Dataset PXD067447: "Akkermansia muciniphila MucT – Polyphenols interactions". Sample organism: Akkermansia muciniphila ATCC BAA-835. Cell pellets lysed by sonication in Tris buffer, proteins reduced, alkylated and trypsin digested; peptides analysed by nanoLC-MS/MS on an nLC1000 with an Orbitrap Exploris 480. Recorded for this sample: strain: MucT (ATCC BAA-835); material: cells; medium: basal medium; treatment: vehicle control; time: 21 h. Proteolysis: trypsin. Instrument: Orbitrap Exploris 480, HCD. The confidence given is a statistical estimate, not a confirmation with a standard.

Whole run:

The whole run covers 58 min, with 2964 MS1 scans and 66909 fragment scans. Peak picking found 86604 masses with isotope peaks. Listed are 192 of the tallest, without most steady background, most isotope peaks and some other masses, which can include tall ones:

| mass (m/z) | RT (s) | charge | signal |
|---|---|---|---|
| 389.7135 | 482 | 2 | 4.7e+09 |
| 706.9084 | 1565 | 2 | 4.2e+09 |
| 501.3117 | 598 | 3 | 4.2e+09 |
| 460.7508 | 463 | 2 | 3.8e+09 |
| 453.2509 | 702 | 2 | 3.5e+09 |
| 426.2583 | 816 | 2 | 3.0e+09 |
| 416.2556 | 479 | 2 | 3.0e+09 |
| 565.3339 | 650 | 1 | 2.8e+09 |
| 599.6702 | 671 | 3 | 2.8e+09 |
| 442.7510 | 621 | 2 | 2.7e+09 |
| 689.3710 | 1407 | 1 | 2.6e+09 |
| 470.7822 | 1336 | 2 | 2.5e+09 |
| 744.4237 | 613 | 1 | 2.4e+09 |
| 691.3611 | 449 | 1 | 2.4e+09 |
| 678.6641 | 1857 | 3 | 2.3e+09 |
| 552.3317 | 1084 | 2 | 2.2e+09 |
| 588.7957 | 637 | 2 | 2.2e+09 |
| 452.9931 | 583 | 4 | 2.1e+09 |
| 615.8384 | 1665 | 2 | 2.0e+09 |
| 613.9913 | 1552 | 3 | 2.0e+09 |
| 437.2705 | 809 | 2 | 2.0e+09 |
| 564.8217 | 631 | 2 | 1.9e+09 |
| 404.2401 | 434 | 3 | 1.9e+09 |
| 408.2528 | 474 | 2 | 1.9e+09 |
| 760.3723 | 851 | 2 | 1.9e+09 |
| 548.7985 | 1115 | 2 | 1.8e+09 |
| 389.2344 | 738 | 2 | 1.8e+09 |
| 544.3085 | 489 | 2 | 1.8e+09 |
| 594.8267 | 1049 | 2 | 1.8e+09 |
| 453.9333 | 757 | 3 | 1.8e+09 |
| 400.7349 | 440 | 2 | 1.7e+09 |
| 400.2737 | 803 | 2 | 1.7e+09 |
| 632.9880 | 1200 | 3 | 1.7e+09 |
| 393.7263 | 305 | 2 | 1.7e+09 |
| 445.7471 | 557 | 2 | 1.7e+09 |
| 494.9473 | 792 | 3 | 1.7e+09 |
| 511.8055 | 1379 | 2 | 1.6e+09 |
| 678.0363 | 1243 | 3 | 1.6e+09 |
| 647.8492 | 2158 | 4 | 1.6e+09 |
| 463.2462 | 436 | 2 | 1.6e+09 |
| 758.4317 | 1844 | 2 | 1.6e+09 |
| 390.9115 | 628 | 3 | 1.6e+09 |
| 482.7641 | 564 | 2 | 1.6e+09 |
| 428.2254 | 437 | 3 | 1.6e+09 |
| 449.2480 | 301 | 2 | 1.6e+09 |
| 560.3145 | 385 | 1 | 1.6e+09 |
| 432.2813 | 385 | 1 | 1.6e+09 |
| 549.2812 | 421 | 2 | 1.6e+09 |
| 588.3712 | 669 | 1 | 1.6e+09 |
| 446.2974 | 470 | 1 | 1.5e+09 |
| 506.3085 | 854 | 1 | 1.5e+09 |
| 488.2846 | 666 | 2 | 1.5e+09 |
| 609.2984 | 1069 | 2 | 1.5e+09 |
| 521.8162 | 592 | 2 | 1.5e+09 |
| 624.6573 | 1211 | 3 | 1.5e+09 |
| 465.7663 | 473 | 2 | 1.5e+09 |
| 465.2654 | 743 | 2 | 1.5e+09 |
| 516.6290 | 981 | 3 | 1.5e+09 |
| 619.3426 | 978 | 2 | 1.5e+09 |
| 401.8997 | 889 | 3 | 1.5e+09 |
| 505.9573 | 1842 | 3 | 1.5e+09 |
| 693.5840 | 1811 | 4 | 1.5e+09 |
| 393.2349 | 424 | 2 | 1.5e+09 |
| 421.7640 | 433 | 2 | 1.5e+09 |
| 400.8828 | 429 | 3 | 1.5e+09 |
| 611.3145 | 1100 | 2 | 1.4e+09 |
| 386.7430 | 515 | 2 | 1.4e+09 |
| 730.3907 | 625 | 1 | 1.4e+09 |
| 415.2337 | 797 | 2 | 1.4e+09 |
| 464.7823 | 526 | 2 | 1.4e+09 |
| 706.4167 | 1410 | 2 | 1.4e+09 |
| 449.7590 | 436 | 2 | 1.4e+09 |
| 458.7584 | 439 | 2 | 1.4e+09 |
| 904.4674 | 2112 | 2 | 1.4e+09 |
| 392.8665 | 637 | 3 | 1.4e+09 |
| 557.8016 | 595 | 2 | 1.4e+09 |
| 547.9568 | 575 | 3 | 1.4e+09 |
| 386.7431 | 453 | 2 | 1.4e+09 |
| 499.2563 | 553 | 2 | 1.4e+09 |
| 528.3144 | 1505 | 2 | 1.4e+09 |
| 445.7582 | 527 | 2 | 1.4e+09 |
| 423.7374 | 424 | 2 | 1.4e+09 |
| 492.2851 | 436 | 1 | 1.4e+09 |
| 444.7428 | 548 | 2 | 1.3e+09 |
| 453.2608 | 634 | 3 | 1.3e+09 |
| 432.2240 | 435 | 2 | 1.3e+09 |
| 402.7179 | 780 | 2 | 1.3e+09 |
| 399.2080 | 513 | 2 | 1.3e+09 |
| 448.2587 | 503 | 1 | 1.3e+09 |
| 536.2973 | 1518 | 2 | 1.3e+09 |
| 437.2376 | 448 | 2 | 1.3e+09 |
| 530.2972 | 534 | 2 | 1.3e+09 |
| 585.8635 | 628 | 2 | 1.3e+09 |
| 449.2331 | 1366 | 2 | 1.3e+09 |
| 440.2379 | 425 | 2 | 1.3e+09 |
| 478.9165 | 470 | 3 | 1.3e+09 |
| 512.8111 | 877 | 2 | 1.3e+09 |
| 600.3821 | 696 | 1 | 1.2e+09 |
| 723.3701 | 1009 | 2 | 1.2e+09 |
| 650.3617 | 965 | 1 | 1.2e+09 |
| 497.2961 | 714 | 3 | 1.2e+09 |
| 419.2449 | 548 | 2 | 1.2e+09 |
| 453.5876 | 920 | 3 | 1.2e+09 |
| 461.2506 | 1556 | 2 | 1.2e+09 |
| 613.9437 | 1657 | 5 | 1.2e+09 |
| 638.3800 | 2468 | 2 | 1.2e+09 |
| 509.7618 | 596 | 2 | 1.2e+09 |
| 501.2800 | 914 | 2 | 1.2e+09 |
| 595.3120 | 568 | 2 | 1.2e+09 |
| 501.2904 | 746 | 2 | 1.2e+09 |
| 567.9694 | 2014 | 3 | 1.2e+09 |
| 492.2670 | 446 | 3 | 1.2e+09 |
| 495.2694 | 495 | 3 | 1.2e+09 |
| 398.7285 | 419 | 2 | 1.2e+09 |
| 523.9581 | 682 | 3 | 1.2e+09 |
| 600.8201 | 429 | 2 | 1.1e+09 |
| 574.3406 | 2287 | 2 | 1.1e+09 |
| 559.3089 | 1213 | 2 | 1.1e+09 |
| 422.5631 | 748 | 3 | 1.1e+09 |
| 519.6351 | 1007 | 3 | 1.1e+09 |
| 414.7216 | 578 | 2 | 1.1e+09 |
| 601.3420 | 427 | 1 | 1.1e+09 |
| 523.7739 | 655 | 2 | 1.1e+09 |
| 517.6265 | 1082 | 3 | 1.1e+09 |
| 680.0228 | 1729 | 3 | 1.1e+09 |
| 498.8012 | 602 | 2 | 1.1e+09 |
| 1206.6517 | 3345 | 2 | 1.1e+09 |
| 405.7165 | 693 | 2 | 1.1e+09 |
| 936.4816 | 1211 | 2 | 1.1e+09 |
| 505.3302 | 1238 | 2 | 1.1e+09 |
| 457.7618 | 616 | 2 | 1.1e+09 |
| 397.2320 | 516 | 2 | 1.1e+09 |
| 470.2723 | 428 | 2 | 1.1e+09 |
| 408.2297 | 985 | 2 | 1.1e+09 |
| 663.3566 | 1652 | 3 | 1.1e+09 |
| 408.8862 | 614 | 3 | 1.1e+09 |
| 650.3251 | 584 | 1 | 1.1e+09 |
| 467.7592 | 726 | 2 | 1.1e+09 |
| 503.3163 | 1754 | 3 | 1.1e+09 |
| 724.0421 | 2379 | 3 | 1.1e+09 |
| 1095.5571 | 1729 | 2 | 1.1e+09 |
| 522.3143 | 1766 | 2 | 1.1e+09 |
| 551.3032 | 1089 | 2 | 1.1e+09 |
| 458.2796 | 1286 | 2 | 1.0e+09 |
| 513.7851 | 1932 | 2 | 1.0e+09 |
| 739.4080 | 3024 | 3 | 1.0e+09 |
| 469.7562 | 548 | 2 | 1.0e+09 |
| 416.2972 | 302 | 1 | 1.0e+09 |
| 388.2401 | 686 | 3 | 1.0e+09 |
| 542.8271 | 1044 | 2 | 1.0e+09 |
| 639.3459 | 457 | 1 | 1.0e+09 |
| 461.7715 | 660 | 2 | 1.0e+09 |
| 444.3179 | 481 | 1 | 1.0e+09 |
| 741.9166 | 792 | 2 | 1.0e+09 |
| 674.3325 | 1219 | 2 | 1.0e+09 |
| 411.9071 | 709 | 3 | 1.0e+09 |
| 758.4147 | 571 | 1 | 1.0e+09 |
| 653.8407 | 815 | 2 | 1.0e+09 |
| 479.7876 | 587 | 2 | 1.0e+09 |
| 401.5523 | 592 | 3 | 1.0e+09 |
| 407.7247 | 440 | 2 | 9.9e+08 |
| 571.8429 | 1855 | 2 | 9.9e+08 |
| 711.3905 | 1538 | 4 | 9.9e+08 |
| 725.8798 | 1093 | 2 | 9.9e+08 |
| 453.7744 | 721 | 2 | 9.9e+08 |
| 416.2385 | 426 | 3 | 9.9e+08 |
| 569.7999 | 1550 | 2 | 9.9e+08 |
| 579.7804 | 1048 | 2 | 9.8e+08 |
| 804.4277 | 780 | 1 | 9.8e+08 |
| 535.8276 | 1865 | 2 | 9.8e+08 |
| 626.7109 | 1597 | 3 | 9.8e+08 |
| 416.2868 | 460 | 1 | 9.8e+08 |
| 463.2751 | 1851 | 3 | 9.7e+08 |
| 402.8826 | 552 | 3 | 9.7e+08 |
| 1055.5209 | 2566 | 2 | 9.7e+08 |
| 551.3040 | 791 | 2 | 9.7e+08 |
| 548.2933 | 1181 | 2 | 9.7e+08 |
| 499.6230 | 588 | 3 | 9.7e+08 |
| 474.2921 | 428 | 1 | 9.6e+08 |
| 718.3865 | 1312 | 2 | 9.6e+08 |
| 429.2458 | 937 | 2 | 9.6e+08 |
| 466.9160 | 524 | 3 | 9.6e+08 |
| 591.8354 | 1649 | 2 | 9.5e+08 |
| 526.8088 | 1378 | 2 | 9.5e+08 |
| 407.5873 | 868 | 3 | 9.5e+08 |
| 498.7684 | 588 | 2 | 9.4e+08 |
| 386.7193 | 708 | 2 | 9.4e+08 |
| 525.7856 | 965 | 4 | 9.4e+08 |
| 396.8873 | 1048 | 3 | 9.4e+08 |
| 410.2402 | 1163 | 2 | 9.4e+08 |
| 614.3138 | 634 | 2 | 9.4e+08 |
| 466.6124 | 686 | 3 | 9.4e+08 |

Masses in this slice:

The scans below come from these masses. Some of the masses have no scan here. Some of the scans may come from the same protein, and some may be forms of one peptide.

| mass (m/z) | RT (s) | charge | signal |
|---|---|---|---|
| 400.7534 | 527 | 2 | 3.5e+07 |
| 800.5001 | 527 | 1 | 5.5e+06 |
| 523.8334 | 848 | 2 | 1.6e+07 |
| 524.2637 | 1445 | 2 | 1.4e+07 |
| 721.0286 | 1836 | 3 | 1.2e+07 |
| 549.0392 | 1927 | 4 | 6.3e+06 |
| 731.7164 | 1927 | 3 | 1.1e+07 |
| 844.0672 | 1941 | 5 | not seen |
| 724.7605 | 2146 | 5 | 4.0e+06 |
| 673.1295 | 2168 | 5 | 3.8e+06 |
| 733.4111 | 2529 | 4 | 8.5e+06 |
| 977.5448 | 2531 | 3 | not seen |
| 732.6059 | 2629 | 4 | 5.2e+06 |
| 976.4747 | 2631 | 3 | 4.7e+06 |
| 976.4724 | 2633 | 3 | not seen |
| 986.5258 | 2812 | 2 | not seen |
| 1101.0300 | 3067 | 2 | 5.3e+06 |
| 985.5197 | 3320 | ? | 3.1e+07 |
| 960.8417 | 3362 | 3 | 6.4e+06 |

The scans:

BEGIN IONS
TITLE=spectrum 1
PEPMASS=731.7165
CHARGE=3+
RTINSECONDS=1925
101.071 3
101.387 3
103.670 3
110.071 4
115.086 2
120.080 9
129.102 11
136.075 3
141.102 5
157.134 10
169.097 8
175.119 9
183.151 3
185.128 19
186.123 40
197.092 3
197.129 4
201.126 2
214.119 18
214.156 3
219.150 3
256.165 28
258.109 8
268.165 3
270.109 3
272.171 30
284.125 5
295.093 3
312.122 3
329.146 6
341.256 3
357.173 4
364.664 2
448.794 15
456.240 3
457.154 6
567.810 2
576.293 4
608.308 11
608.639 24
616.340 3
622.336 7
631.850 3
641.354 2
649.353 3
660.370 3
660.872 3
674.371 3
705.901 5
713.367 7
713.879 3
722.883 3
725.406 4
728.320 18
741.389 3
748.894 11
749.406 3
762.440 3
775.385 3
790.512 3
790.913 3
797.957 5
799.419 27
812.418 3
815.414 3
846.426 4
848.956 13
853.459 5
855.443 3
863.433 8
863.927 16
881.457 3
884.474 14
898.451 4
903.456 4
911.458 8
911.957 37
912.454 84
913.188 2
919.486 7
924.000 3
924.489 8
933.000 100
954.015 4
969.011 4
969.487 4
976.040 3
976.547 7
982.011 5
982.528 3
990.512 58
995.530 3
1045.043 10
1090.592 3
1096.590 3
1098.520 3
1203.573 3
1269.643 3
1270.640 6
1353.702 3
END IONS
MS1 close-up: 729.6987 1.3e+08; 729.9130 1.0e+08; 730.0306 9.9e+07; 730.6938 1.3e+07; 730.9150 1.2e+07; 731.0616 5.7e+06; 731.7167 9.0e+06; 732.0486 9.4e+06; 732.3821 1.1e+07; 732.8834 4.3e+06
Fragment ions: 175.119 y1 | 790.512 y6 | 631.850 y10++ | 748.894 y12++ | 799.419 y13++ | 848.956 y14++ | 884.474 y15++ | 933.000 y16++ | 622.336 y16+++ | 990.512 y17++ | 214.119 b2 | 329.146 b3 | 790.913 y13-NH3++ | 924.000 y16-H2O++ | 924.489 y16-NH3++ | 197.092 b2-NH3 | 312.122 b3-NH3 | 186.123 a2 | 268.165 internal PAV | 284.125 internal DPA | 120.080 imm. F | 136.075 imm. Y
Best match: NVDPAVTAYVEEDRKLFAR 99%

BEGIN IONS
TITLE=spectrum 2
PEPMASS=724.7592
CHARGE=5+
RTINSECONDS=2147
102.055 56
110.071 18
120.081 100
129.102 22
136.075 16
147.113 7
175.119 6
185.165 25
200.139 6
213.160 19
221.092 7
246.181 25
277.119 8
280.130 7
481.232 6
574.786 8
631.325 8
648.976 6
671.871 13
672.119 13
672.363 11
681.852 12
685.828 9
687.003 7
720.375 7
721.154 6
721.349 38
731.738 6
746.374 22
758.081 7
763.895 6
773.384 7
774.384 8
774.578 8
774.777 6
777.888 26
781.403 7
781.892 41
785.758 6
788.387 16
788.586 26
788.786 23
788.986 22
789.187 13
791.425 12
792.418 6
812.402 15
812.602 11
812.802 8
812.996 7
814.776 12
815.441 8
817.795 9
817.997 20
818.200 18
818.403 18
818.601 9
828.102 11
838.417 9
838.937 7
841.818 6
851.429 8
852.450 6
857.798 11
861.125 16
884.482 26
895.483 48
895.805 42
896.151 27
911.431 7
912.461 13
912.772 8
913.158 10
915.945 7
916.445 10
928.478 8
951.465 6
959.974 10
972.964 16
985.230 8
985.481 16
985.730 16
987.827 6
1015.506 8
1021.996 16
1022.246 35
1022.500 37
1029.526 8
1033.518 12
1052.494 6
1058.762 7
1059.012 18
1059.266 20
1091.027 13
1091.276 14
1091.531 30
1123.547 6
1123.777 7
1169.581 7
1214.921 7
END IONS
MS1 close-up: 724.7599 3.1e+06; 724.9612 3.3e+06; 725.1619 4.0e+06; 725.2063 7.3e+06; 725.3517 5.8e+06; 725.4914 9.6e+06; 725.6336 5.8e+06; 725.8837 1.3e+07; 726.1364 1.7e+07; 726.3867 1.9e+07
Fragment ions: 175.119 y1 | 720.375 y6 | 791.425 y7 | 928.478 y8 | 1091.531 y9 | 574.786 y10++ | 631.325 y11++ | 681.852 y12++ | 746.374 y13++ | 781.892 y14++ | 959.974 y17++ | 1033.518 y18++ | 685.828 b12++ | 721.349 b13++ | 481.232 b13+++ | 777.888 b14++ | 851.429 b15++ | 915.945 b16++ | 972.964 b17++ | 648.976 b17+++ | 1029.526 b18++ | 774.384 y7-NH3 | 773.384 y14-NH3++ | 951.465 y17-NH3++ | 721.154 precursor-H2O^5 | 102.055 imm. E | 110.071 imm. H | 120.081 imm. F | 136.075 imm. Y | 916.445 b16++ iso1
Best match: HAERAKYAGEEQALFENLAETLGYHANKTAMR 99%

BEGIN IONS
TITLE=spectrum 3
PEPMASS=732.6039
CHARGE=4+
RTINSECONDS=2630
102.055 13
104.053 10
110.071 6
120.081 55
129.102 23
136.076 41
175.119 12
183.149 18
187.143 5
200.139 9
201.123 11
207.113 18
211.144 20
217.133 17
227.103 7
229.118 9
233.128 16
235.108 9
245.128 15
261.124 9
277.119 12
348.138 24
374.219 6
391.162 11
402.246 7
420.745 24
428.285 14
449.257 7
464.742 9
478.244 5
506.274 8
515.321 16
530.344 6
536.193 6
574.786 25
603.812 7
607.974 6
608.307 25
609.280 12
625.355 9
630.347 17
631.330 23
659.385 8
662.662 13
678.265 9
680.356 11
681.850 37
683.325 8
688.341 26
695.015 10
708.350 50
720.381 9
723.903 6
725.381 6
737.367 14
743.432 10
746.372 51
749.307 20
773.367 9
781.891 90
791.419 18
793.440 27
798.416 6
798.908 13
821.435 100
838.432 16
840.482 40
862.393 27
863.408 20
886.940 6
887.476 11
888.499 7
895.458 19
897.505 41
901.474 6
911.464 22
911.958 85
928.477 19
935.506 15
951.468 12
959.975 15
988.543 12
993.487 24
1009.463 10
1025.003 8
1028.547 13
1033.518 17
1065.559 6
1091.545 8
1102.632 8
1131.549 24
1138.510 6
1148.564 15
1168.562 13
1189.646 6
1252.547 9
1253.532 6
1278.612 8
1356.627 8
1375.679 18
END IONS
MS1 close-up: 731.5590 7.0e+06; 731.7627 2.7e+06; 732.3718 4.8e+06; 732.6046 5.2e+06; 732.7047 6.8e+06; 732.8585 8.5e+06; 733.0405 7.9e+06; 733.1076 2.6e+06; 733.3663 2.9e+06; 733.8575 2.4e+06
Relative to scan 2, this peptide measures about 692.37 Da lighter. The peaks in common include scan 2's y9, y10++, y11++, y12++, y13++, y14++, y17++ and y18++.
Fragment ions: 175.119 y1 | 478.244 y4 | 720.381 y6 | 791.419 y7 | 928.477 y8 | 464.742 y8++ | 1091.545 y9 | 1148.564 y10 | 574.786 y10++ | 631.330 y11++ | 681.850 y12++ | 746.372 y13++ | 781.891 y14++ | 838.432 y15++ | 895.458 y16++ | 959.975 y17++ | 1033.518 y18++ | 235.108 b2 | 749.307 b7 | 862.393 b8 | 1009.463 b9 | 1138.510 b10 | 1252.547 b11 | 737.367 y13-H2O++ | 886.940 y16-NH3++ | 951.468 y17-NH3++ | 1025.003 y18-NH3++ | 207.113 a2 | 277.119 internal FE | 391.162 internal FEN | 102.055 imm. E | 104.053 imm. M | 110.071 imm. H | 120.081 imm. F | 136.076 imm. Y
Best match: YAGEEQALFENLAETLGYHANKTAMR 99%
Likely co-fragmented peptide: GRTMYVIPFCMGPLDSPLAK (3+), giving 428.285 y4 | 515.321 y5 | 609.280 b5 | 630.347 y6 | 708.350 b6 | 743.432 y7 | 821.435 b7 | 840.482 y8 | 897.505 y9 | 1028.547 y10 | 1065.559 b9 | 1131.549 y11 | 1168.562 b10 | 1356.627 b12 | 1375.679 y13

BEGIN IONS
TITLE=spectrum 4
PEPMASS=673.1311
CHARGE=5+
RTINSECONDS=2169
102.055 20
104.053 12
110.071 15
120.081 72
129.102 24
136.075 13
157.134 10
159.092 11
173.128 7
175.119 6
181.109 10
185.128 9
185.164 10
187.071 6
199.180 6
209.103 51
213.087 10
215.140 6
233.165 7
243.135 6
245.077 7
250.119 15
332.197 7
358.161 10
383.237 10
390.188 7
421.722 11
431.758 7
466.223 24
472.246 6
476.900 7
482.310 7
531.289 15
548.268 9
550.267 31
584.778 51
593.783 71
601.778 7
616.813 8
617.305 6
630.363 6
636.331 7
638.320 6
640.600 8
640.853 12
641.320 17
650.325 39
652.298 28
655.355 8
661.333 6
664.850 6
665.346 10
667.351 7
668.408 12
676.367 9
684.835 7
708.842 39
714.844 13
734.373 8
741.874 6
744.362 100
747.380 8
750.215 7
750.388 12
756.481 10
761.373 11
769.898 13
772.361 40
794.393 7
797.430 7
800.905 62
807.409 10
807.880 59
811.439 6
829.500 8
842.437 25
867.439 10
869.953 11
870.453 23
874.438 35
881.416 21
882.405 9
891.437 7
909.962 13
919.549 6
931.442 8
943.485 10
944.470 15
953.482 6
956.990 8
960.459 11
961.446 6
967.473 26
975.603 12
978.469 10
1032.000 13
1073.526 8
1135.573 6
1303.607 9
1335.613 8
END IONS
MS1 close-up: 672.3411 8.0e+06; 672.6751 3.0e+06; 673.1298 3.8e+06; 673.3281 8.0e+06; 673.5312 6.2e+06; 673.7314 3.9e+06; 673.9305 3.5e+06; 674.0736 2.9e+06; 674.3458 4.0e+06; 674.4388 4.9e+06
Fragment ions: 548.268 y6 | 676.367 y7 | 807.409 y8 | 944.470 y9 | 601.778 y11++ | 1303.607 y12 | 652.298 y12++ | 708.842 y13++ | 744.362 y14++ | 800.905 y15++ | 874.438 y16++ | 909.962 y17++ | 967.473 y18++ | 1032.000 y19++ | 209.103 b2 | 931.442 b9 | 466.223 b9++ | 550.267 b11++ | 593.783 b12++ | 650.325 b13++ | 714.844 b14++ | 476.900 b14+++ | 772.361 b15++ | 807.880 b16++ | 881.416 b17++ | 102.055 y1-H2O | 584.778 b12-H2O++ | 641.320 b13-H2O++ | 181.109 a2 | 157.134 internal LA-CO | 185.128 internal LA | 187.071 internal DA | 215.140 internal IT | 243.135 internal LE | 245.077 internal ED | 332.197 internal AFL | 358.161 internal LED | 104.053 imm. M | 110.071 imm. H | 120.081 imm. F
Best match: HAPPREDGAPASLEDAFLAITEEHMKKGGGET 99%

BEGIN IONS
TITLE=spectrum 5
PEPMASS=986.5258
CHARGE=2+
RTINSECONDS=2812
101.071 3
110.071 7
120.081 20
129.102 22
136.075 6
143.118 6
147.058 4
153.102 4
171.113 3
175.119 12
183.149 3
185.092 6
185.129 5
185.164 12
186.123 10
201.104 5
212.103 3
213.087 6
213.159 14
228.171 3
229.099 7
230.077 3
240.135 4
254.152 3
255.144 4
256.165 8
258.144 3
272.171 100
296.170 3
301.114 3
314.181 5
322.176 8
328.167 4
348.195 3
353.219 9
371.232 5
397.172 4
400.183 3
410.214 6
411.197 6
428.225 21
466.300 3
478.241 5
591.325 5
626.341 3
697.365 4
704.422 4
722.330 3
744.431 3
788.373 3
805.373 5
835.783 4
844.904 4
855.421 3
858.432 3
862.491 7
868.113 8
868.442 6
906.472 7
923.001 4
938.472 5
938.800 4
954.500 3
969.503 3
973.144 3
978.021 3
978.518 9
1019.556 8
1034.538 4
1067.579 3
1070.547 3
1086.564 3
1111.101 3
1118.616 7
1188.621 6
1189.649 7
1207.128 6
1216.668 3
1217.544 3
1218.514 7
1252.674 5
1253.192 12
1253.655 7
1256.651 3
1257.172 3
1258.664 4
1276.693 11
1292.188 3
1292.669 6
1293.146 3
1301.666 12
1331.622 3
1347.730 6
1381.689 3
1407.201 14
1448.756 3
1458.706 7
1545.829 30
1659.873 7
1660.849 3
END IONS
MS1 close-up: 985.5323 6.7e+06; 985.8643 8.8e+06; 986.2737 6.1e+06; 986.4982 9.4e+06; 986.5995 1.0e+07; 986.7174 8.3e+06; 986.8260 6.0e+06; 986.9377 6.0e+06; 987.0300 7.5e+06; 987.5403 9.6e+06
Fragment ions: 175.119 y1 | 704.422 b6 | 1292.669 b11 | 1448.756 b12 | 978.021 precursor-NH3++ | 120.081 imm. F
Best match: FRSLLSMTNLERFTTR 90%

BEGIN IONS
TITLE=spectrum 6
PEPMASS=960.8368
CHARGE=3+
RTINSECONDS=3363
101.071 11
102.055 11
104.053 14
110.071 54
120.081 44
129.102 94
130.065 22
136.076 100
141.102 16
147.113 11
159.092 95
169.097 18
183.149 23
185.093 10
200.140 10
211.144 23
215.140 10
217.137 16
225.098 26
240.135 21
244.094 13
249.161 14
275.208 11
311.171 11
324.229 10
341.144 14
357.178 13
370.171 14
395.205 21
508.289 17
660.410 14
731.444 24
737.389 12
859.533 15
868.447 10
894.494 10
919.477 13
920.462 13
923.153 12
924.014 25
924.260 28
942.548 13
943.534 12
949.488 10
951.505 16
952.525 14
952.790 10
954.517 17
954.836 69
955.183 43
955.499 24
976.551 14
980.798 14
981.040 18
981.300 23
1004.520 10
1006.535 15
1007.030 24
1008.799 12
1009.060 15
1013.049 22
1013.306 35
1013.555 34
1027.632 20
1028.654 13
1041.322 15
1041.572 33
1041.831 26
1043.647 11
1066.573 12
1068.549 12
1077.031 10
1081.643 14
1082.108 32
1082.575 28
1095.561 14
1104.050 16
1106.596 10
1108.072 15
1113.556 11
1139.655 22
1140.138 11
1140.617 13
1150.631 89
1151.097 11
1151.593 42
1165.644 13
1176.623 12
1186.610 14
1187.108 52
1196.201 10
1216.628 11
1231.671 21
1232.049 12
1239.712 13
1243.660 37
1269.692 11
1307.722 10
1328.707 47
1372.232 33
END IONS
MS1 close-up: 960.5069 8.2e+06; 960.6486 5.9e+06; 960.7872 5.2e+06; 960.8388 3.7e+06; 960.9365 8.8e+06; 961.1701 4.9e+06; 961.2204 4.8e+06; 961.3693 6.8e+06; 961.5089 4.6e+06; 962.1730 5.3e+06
Fragment ions: 1007.030 y17++ | 1108.072 y19++ | 1151.593 y20++ | 1187.108 y21++ | 1243.660 y22++ | 1328.707 y24++ | 1372.232 y25++ | 225.098 b2 | 395.205 b4 | 508.289 b5 | 868.447 b9 | 949.488 y16-H2O++ | 954.836 precursor-H2O+++ | 102.055 imm. E | 104.053 imm. M | 110.071 imm. H | 120.081 imm. F | 136.076 imm. Y
Best match: HSGLLASMAPEFLETLLQ[Deamidated]SAAAYRFR 70% / HSGLLASMAPEFLETLLQSAAAYRFR isolated at M+1 10%

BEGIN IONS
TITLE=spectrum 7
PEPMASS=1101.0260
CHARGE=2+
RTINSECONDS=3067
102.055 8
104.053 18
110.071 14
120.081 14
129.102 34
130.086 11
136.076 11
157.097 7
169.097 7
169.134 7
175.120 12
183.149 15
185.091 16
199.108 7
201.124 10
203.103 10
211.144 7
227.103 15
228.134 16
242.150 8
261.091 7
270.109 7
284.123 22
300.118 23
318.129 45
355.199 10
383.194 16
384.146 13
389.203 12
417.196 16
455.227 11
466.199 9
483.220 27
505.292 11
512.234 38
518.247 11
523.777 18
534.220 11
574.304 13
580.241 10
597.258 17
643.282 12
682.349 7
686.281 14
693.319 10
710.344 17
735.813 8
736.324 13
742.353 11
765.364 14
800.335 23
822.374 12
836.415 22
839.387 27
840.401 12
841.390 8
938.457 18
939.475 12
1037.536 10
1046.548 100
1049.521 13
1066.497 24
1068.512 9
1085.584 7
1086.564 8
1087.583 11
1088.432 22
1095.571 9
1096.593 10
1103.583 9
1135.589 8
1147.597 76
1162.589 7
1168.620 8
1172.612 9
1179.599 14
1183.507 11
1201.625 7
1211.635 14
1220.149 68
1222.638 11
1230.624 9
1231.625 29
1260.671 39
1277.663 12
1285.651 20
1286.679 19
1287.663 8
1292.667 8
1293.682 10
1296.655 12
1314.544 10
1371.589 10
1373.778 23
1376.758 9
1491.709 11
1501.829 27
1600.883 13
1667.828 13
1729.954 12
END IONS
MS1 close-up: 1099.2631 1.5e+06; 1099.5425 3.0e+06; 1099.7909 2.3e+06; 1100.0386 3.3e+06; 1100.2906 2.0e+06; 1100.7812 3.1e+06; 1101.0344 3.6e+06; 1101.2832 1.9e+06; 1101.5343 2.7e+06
Fragment ions: none made
Best match: unknown

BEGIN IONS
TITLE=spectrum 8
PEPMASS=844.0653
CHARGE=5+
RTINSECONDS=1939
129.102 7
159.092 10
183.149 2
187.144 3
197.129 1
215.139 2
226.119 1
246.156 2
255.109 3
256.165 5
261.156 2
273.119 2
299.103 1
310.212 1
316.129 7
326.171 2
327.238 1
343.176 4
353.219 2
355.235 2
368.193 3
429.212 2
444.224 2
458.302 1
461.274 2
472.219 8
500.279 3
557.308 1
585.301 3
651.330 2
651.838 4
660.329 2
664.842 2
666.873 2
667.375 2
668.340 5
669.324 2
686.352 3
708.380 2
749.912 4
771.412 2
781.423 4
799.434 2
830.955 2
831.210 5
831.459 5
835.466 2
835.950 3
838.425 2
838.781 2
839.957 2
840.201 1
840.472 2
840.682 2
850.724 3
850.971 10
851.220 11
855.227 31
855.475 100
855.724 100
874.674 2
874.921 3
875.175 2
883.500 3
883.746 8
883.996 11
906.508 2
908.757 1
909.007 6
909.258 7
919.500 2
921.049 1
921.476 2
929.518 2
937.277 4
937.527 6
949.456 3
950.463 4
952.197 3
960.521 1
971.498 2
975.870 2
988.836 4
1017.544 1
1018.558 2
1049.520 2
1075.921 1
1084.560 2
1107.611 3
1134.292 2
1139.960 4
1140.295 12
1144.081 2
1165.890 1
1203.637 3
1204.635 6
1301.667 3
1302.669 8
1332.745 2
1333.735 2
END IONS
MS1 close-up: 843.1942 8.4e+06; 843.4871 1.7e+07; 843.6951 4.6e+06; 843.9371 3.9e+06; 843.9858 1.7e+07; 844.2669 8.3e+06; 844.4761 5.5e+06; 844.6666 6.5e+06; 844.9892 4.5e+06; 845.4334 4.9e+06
Fragment ions: none made
Best match: unidentified

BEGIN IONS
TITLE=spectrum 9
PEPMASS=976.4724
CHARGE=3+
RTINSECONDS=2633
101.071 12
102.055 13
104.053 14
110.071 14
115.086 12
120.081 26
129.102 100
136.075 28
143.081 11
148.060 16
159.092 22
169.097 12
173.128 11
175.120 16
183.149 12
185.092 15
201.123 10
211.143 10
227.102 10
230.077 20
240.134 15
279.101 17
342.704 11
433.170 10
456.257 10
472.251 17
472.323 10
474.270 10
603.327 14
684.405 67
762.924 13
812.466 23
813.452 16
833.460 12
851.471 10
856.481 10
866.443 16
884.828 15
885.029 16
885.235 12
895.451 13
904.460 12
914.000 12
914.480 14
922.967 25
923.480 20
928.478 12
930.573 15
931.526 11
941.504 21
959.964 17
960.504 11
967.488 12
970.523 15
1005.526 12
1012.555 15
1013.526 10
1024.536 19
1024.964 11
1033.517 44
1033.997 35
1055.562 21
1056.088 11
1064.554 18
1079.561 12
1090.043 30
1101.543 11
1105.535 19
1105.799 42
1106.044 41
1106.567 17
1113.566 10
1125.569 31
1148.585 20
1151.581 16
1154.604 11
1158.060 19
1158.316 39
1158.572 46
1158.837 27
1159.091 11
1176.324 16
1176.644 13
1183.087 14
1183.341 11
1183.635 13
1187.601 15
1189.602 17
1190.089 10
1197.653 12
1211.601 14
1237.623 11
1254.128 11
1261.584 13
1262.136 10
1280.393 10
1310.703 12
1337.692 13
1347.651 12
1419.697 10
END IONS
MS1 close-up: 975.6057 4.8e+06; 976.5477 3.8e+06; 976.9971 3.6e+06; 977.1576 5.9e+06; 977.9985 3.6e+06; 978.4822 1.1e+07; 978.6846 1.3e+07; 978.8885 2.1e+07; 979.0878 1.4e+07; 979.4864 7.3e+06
Same neutral mass as scan 3, at another charge and at about the same time. Recurring here: scan 3's y1, y8, y10, y16++, y17++ and y18++.
Fragment ions: 175.120 y1 | 928.478 y8 | 1148.585 y10 | 895.451 y16++ | 959.964 y17++ | 1033.517 y18++ | 1090.043 y19++ | 1125.569 y20++ | 1189.602 y21++ | 1254.128 y22++ | 101.071 imm. Q | 102.055 imm. E | 104.053 imm. M | 110.071 imm. H | 120.081 imm. F | 136.075 imm. Y
Best match: YAGEEQALFENLAETLGYHANKTAMR 90%

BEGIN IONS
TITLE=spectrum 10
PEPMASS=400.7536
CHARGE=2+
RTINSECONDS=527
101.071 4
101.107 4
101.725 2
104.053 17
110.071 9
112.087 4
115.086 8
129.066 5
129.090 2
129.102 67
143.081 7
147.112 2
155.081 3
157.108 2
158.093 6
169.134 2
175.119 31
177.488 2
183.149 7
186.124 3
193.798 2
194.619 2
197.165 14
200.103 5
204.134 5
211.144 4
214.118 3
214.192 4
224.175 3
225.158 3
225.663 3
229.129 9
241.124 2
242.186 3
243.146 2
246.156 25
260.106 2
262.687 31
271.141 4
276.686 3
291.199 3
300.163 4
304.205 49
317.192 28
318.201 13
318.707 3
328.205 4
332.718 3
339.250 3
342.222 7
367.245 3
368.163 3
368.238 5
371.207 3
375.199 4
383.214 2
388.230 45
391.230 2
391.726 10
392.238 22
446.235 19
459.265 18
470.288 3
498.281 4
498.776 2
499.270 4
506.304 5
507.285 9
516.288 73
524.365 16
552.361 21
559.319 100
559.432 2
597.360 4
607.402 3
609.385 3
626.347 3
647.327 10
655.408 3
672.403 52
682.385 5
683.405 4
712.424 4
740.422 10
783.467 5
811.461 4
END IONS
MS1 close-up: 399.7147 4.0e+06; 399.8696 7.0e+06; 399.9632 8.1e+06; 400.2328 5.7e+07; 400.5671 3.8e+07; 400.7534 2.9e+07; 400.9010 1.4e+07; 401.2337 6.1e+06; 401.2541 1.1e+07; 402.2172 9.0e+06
Fragment ions: 175.119 y1 | 246.156 y2 | 375.199 y3 | 446.235 y4 | 559.319 y5 | 672.403 y6 | 242.186 b2 | 157.108 y1-H2O | 158.093 y1-NH3 | 229.129 y2-NH3 | 224.175 b2-H2O | 225.158 b2-NH3 | 101.107 a1 | 214.192 a2 | 392.238 precursor-NH3++ | 112.087 imm. R-NH3
Best match: KILAEAR 99%

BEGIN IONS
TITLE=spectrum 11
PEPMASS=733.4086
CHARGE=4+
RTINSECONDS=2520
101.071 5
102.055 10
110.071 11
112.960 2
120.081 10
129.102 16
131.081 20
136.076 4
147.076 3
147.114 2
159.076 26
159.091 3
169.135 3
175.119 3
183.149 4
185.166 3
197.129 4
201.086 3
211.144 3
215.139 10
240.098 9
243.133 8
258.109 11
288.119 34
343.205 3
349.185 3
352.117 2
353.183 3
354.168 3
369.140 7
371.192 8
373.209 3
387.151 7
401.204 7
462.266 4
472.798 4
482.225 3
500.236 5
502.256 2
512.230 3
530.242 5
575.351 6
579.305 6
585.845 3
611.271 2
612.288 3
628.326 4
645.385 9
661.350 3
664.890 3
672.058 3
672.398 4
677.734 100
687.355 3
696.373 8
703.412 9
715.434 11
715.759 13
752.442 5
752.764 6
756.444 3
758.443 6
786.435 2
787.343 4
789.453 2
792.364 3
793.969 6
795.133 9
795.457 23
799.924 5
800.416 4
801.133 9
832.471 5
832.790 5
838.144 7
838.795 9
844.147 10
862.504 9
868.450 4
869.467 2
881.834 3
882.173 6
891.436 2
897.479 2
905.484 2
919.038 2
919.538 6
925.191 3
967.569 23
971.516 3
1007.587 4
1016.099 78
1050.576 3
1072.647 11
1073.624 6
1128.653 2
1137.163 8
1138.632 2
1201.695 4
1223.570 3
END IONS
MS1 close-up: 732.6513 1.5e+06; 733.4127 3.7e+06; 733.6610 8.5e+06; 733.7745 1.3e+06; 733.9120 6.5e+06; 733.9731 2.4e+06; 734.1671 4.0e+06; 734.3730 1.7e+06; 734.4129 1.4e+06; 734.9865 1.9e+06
Fragment ions: 175.119 y1 | 349.185 y3 | 462.266 y4 | 575.351 y5 | 703.412 y6 | 472.798 y8++ | 1073.624 y9 | 585.845 y10++ | 793.969 y13++ | 862.504 y14++ | 919.038 y15++ | 967.569 y16++ | 645.385 y16+++ | 1016.099 y17++ | 677.734 y17+++ | 1072.647 y18++ | 715.434 y18+++ | 1137.163 y19++ | 758.443 y19+++ | 801.133 y20+++ | 844.147 y21+++ | 881.834 y22+++ | 159.076 b2 | 288.119 b3 | 401.204 b4 | 530.242 b5 | 787.343 b7 | 1050.576 b18++ | 343.205 y6-H2O++ | 1007.587 y17-NH3++ | 1128.653 y19-NH3++ | 512.230 b5-H2O | 131.081 a2 | 373.209 a4 | 183.149 internal LP-CO | 201.086 internal AE | 211.144 internal LP | 215.139 internal EL-CO | 240.098 internal EQ-H2O | 243.133 internal EL | 258.109 internal EQ | 353.183 internal LEQ-H2O | 369.140 internal EQE-H2O | 371.192 internal LEQ | 387.151 internal EQE | 500.236 internal ELEQ | 101.071 imm. Q | 102.055 imm. E | 110.071 imm. H | 120.081 imm. F | 882.173 y22+++ iso1
Best match: SAELEQELPPLHFRLPELKQLLSSR 99%

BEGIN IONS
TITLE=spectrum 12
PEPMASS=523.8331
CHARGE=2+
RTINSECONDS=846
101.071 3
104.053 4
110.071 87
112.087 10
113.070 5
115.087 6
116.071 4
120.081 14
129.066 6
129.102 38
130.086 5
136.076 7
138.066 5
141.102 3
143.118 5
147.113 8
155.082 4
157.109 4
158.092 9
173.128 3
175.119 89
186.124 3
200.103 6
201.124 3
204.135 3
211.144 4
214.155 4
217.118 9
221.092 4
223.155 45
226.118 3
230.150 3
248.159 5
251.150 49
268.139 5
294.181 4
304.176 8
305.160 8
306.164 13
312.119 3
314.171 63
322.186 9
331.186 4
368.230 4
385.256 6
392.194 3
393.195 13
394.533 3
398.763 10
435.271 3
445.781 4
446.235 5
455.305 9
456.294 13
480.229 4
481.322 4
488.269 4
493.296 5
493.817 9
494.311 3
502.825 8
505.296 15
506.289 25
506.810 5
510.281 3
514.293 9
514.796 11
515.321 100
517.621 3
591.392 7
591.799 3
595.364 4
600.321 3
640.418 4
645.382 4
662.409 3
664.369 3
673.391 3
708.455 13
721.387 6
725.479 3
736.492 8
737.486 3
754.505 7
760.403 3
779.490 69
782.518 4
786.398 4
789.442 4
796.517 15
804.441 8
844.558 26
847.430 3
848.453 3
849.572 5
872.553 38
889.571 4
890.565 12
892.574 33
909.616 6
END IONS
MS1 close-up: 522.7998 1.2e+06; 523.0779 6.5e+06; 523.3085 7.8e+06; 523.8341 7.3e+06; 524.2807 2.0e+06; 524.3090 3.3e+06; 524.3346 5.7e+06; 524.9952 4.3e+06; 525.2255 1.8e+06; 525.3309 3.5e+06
Fragment ions: 175.119 y1 | 385.256 y3 | 456.294 y4 | 725.479 y6 | 796.517 y7 | 398.763 y7++ | 455.305 y8++ | 251.150 b2 | 322.186 b3 | 435.271 b4 | 662.409 b6 | 872.553 b8 | 157.109 y1-H2O | 158.092 y1-NH3 | 368.230 y3-NH3 | 595.364 y5-NH3 | 708.455 y6-NH3 | 779.490 y7-NH3 | 892.574 y8-NH3 | 304.176 b3-H2O | 645.382 b6-NH3 | 223.155 a2 | 844.558 a8 | 515.321 precursor-NH3++ | 211.144 internal PL | 110.071 imm. H | 112.087 imm. R-NH3
Best match: HLALRAPLR 99%

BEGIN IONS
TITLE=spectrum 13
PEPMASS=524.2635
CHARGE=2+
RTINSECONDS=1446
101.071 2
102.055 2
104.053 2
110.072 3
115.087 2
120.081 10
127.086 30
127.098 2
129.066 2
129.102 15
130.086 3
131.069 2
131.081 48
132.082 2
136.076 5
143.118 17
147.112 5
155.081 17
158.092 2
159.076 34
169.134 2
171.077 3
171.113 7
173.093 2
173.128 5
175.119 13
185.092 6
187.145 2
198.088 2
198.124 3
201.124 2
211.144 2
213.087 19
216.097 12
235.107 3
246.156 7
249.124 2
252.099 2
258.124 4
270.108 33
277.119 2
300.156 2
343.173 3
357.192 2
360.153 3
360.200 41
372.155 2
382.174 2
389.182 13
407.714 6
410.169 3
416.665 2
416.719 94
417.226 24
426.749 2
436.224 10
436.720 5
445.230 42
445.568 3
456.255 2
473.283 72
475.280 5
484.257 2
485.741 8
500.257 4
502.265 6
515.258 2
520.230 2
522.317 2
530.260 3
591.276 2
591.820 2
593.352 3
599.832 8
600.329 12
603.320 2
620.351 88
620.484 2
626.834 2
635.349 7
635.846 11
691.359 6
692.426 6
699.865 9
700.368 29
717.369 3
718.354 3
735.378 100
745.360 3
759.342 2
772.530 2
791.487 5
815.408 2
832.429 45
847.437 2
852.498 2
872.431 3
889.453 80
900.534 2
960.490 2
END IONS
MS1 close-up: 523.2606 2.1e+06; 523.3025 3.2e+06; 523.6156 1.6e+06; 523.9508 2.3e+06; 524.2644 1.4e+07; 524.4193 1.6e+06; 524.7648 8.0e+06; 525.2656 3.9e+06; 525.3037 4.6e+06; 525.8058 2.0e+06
Fragment ions: 175.119 y1 | 246.156 y2 | 360.200 y3 | 473.283 y4 | 620.351 y5 | 735.378 y6 | 832.429 y7 | 416.719 y7++ | 889.453 y8 | 445.230 y8++ | 960.490 y9 | 159.076 b2 | 216.097 b3 | 158.092 y1-NH3 | 343.173 y3-NH3 | 456.255 y4-NH3 | 603.320 y5-NH3 | 717.369 y6-H2O | 718.354 y6-NH3 | 815.408 y7-NH3 | 407.714 y7-H2O++ | 872.431 y8-NH3 | 436.224 y8-H2O++ | 436.720 y8-NH3++ | 198.088 b3-H2O | 410.169 b5-H2O | 131.081 a2 | 515.258 precursor-H2O++ | 101.071 internal AG-CO | 127.086 internal GP-CO | 129.066 internal AG | 155.081 internal GP | 185.092 internal PD-CO | 213.087 internal PD | 270.108 internal GPD | 360.153 internal PDF | 120.081 imm. F
Best match: SAGPDFLNAR 99%

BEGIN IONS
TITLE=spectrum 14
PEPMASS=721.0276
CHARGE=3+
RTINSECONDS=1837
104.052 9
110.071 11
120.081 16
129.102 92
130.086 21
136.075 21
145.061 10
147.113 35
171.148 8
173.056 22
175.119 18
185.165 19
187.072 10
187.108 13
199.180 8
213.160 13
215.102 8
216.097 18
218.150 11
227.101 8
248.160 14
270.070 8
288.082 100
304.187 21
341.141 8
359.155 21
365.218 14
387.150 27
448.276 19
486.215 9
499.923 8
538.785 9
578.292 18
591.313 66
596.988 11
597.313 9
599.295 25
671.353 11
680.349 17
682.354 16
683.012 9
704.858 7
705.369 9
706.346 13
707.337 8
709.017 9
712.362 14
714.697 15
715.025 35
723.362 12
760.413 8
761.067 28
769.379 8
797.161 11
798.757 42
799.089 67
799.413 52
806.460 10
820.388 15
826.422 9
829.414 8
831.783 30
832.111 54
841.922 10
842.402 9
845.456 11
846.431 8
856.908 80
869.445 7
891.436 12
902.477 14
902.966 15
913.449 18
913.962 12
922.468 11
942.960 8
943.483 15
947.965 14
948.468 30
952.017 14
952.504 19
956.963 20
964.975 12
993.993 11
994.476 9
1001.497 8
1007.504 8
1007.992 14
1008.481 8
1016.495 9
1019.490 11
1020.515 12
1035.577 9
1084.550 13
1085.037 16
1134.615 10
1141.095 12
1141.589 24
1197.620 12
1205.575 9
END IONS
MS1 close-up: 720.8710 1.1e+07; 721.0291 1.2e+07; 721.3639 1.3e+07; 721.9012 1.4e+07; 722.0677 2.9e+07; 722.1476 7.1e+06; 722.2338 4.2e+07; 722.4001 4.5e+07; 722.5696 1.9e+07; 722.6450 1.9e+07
Fragment ions: 147.113 y1 | 248.160 y2 | 448.276 y4 | 682.354 y18+++ | 187.072 b2 | 486.215 b5 | 599.295 b6 | 578.292 b10++ | 707.337 b12++ | 856.908 b15++ | 913.449 b16++ | 956.963 b17++ | 1007.504 b18++ | 129.102 y1-H2O | 130.086 y1-NH3 | 829.414 y14-NH3++ | 943.483 y16-NH3++ | 947.965 b17-H2O++ | 714.697 precursor-H2O+++ | 715.025 precursor-NH3+++ | 948.468 b17-H2O++ iso1
Best match: DAADLLRERDEELADLSTK isolated at M+1 90%

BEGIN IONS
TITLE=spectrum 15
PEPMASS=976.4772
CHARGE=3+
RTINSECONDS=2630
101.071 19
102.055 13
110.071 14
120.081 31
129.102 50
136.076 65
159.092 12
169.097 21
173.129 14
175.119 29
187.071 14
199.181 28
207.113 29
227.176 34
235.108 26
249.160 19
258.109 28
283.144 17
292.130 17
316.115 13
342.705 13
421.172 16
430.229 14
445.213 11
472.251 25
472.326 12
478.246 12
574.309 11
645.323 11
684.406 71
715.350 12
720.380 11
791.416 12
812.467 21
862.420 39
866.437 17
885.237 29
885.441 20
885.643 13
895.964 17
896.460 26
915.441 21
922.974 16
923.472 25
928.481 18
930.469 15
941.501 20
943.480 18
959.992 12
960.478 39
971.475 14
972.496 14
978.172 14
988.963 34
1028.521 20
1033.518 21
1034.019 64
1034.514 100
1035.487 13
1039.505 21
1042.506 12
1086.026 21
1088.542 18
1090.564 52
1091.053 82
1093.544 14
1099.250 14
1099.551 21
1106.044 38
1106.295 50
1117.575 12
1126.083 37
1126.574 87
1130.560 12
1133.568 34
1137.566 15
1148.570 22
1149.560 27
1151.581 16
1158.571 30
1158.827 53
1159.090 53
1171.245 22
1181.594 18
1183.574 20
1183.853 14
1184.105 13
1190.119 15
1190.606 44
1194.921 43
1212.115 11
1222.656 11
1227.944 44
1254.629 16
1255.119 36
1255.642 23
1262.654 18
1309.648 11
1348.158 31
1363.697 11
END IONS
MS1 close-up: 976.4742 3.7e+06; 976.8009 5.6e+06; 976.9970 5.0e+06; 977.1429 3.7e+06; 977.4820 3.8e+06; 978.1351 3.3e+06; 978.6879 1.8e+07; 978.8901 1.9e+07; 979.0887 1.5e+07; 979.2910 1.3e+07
Same precursor as scan 9 and at about the same time. Shared peaks include that scan's y1, y8, y10 and y18++.
Fragment ions: 175.119 y1 | 478.246 y4 | 720.380 y6 | 791.416 y7 | 928.481 y8 | 1148.570 y10 | 959.992 y17++ | 1033.518 y18++ | 235.108 b2 | 292.130 b3 | 421.172 b4 | 1130.560 y10-H2O | 1309.648 y23-H2O++ | 207.113 a2 | 101.071 imm. Q | 102.055 imm. E | 110.071 imm. H | 120.081 imm. F | 136.076 imm. Y
Best match: YAGEEQALFENLAETLGYHANKTAMR 90%

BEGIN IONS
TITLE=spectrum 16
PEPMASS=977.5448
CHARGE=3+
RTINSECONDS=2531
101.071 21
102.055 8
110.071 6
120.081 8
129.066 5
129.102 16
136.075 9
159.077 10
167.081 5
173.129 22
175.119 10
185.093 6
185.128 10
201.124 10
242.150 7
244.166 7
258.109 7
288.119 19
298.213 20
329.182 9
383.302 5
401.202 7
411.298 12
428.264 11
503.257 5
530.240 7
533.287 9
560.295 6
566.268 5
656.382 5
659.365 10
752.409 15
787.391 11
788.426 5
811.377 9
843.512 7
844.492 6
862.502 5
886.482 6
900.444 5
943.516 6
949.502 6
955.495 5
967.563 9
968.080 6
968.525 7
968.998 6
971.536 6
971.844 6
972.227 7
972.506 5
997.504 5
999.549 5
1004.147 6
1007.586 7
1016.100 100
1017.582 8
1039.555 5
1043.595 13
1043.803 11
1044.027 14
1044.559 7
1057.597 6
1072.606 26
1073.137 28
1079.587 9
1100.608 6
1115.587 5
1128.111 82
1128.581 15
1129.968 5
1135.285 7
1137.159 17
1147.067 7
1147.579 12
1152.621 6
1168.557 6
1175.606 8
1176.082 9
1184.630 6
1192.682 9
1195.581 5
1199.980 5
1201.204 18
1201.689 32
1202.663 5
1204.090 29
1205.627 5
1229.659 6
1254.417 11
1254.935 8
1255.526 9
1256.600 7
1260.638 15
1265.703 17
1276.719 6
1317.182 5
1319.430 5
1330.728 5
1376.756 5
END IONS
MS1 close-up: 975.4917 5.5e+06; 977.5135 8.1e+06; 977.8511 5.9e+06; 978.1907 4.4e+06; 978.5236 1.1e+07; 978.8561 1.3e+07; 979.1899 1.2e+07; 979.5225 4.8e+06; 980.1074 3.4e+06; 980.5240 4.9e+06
The same neutral mass as scan 11, at another charge and at about the same time. The peaks in common include scan 11's b3, b4, b5, y1, y14++, y16++, y17++ and y19++.
Fragment ions: 175.119 y1 | 862.502 y14++ | 967.563 y16++ | 1016.100 y17++ | 1137.159 y19++ | 1201.204 y20++ | 1265.703 y21++ | 159.077 b2 | 288.119 b3 | 401.202 b4 | 530.240 b5 | 900.444 b8 | 1007.586 y17-NH3++ | 1192.682 y20-NH3++ | 971.536 precursor-H2O+++ | 101.071 imm. Q | 102.055 imm. E | 110.071 imm. H | 120.081 imm. F
Best match: SAELEQELPPLHFRLPELKQLLSSR 90%

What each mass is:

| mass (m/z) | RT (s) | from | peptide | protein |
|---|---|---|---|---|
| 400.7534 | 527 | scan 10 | KILAEAR | Lipoprotein (B2ULD7) |
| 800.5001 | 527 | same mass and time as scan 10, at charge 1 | KILAEAR | Lipoprotein (B2ULD7) |
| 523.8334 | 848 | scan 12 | HLALRAPLR | DUF2851 family protein (B2UR62) |
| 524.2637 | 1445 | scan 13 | SAGPDFLNAR | DUF2851 family protein (B2UR62) |
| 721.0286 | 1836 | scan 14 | DAADLLRERDEELADLSTK isolated at M+1 | Lipoprotein (B2ULD7) |
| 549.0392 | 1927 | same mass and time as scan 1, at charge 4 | NVDPAVTAYVEEDRKLFAR | Lipoprotein (B2ULD7) |
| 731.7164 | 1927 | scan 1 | NVDPAVTAYVEEDRKLFAR | Lipoprotein (B2ULD7) |
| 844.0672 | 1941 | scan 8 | no label | - |
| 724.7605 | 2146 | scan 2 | HAERAKYAGEEQALFENLAETLGYHANKTAMR | DUF2851 family protein (B2UR62) |
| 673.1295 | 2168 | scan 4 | HAPPREDGAPASLEDAFLAITEEHMKKGGGET | ABC transporter related (B2UKT2) |
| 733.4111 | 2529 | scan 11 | SAELEQELPPLHFRLPELKQLLSSR | Lipoprotein (B2ULD7) |
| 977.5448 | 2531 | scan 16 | SAELEQELPPLHFRLPELKQLLSSR | Lipoprotein (B2ULD7) |
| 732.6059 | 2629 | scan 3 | YAGEEQALFENLAETLGYHANKTAMR | DUF2851 family protein (B2UR62) |
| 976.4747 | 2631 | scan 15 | YAGEEQALFENLAETLGYHANKTAMR | DUF2851 family protein (B2UR62) |
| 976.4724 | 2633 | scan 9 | YAGEEQALFENLAETLGYHANKTAMR | DUF2851 family protein (B2UR62) |
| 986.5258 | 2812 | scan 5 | FRSLLSMTNLERFTTR | a variant or close relative of ABC transporter related (B2UKT2) |
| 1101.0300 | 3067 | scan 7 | no label | - |
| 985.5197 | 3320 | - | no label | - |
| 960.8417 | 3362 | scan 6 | HSGLLASMAPEFLETLLQ[Deamidated]SAAAYRFR (uncertain) | DUF2851 family protein (B2UR62), if the peptide is right |

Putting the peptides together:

- Scans 1, 10, 11, 14 and 16: 4 peptides of Lipoprotein (Amuc_0081, B2ULD7). These scans cover residues 69-106, 148-154 and 168-192 of its 192 residues.
- Scans 2, 3, 9, 12, 13 and 15: 4 peptides of DUF2851 family protein (Amuc_1121, B2UR62). These scans cover residues 74-83 and 200-240 of its 457 residues. Scan 6 may belong here too.
- Scans 4 and 5: 2 peptides of ABC transporter related (Amuc_1381, B2UKT2) or of its close relatives.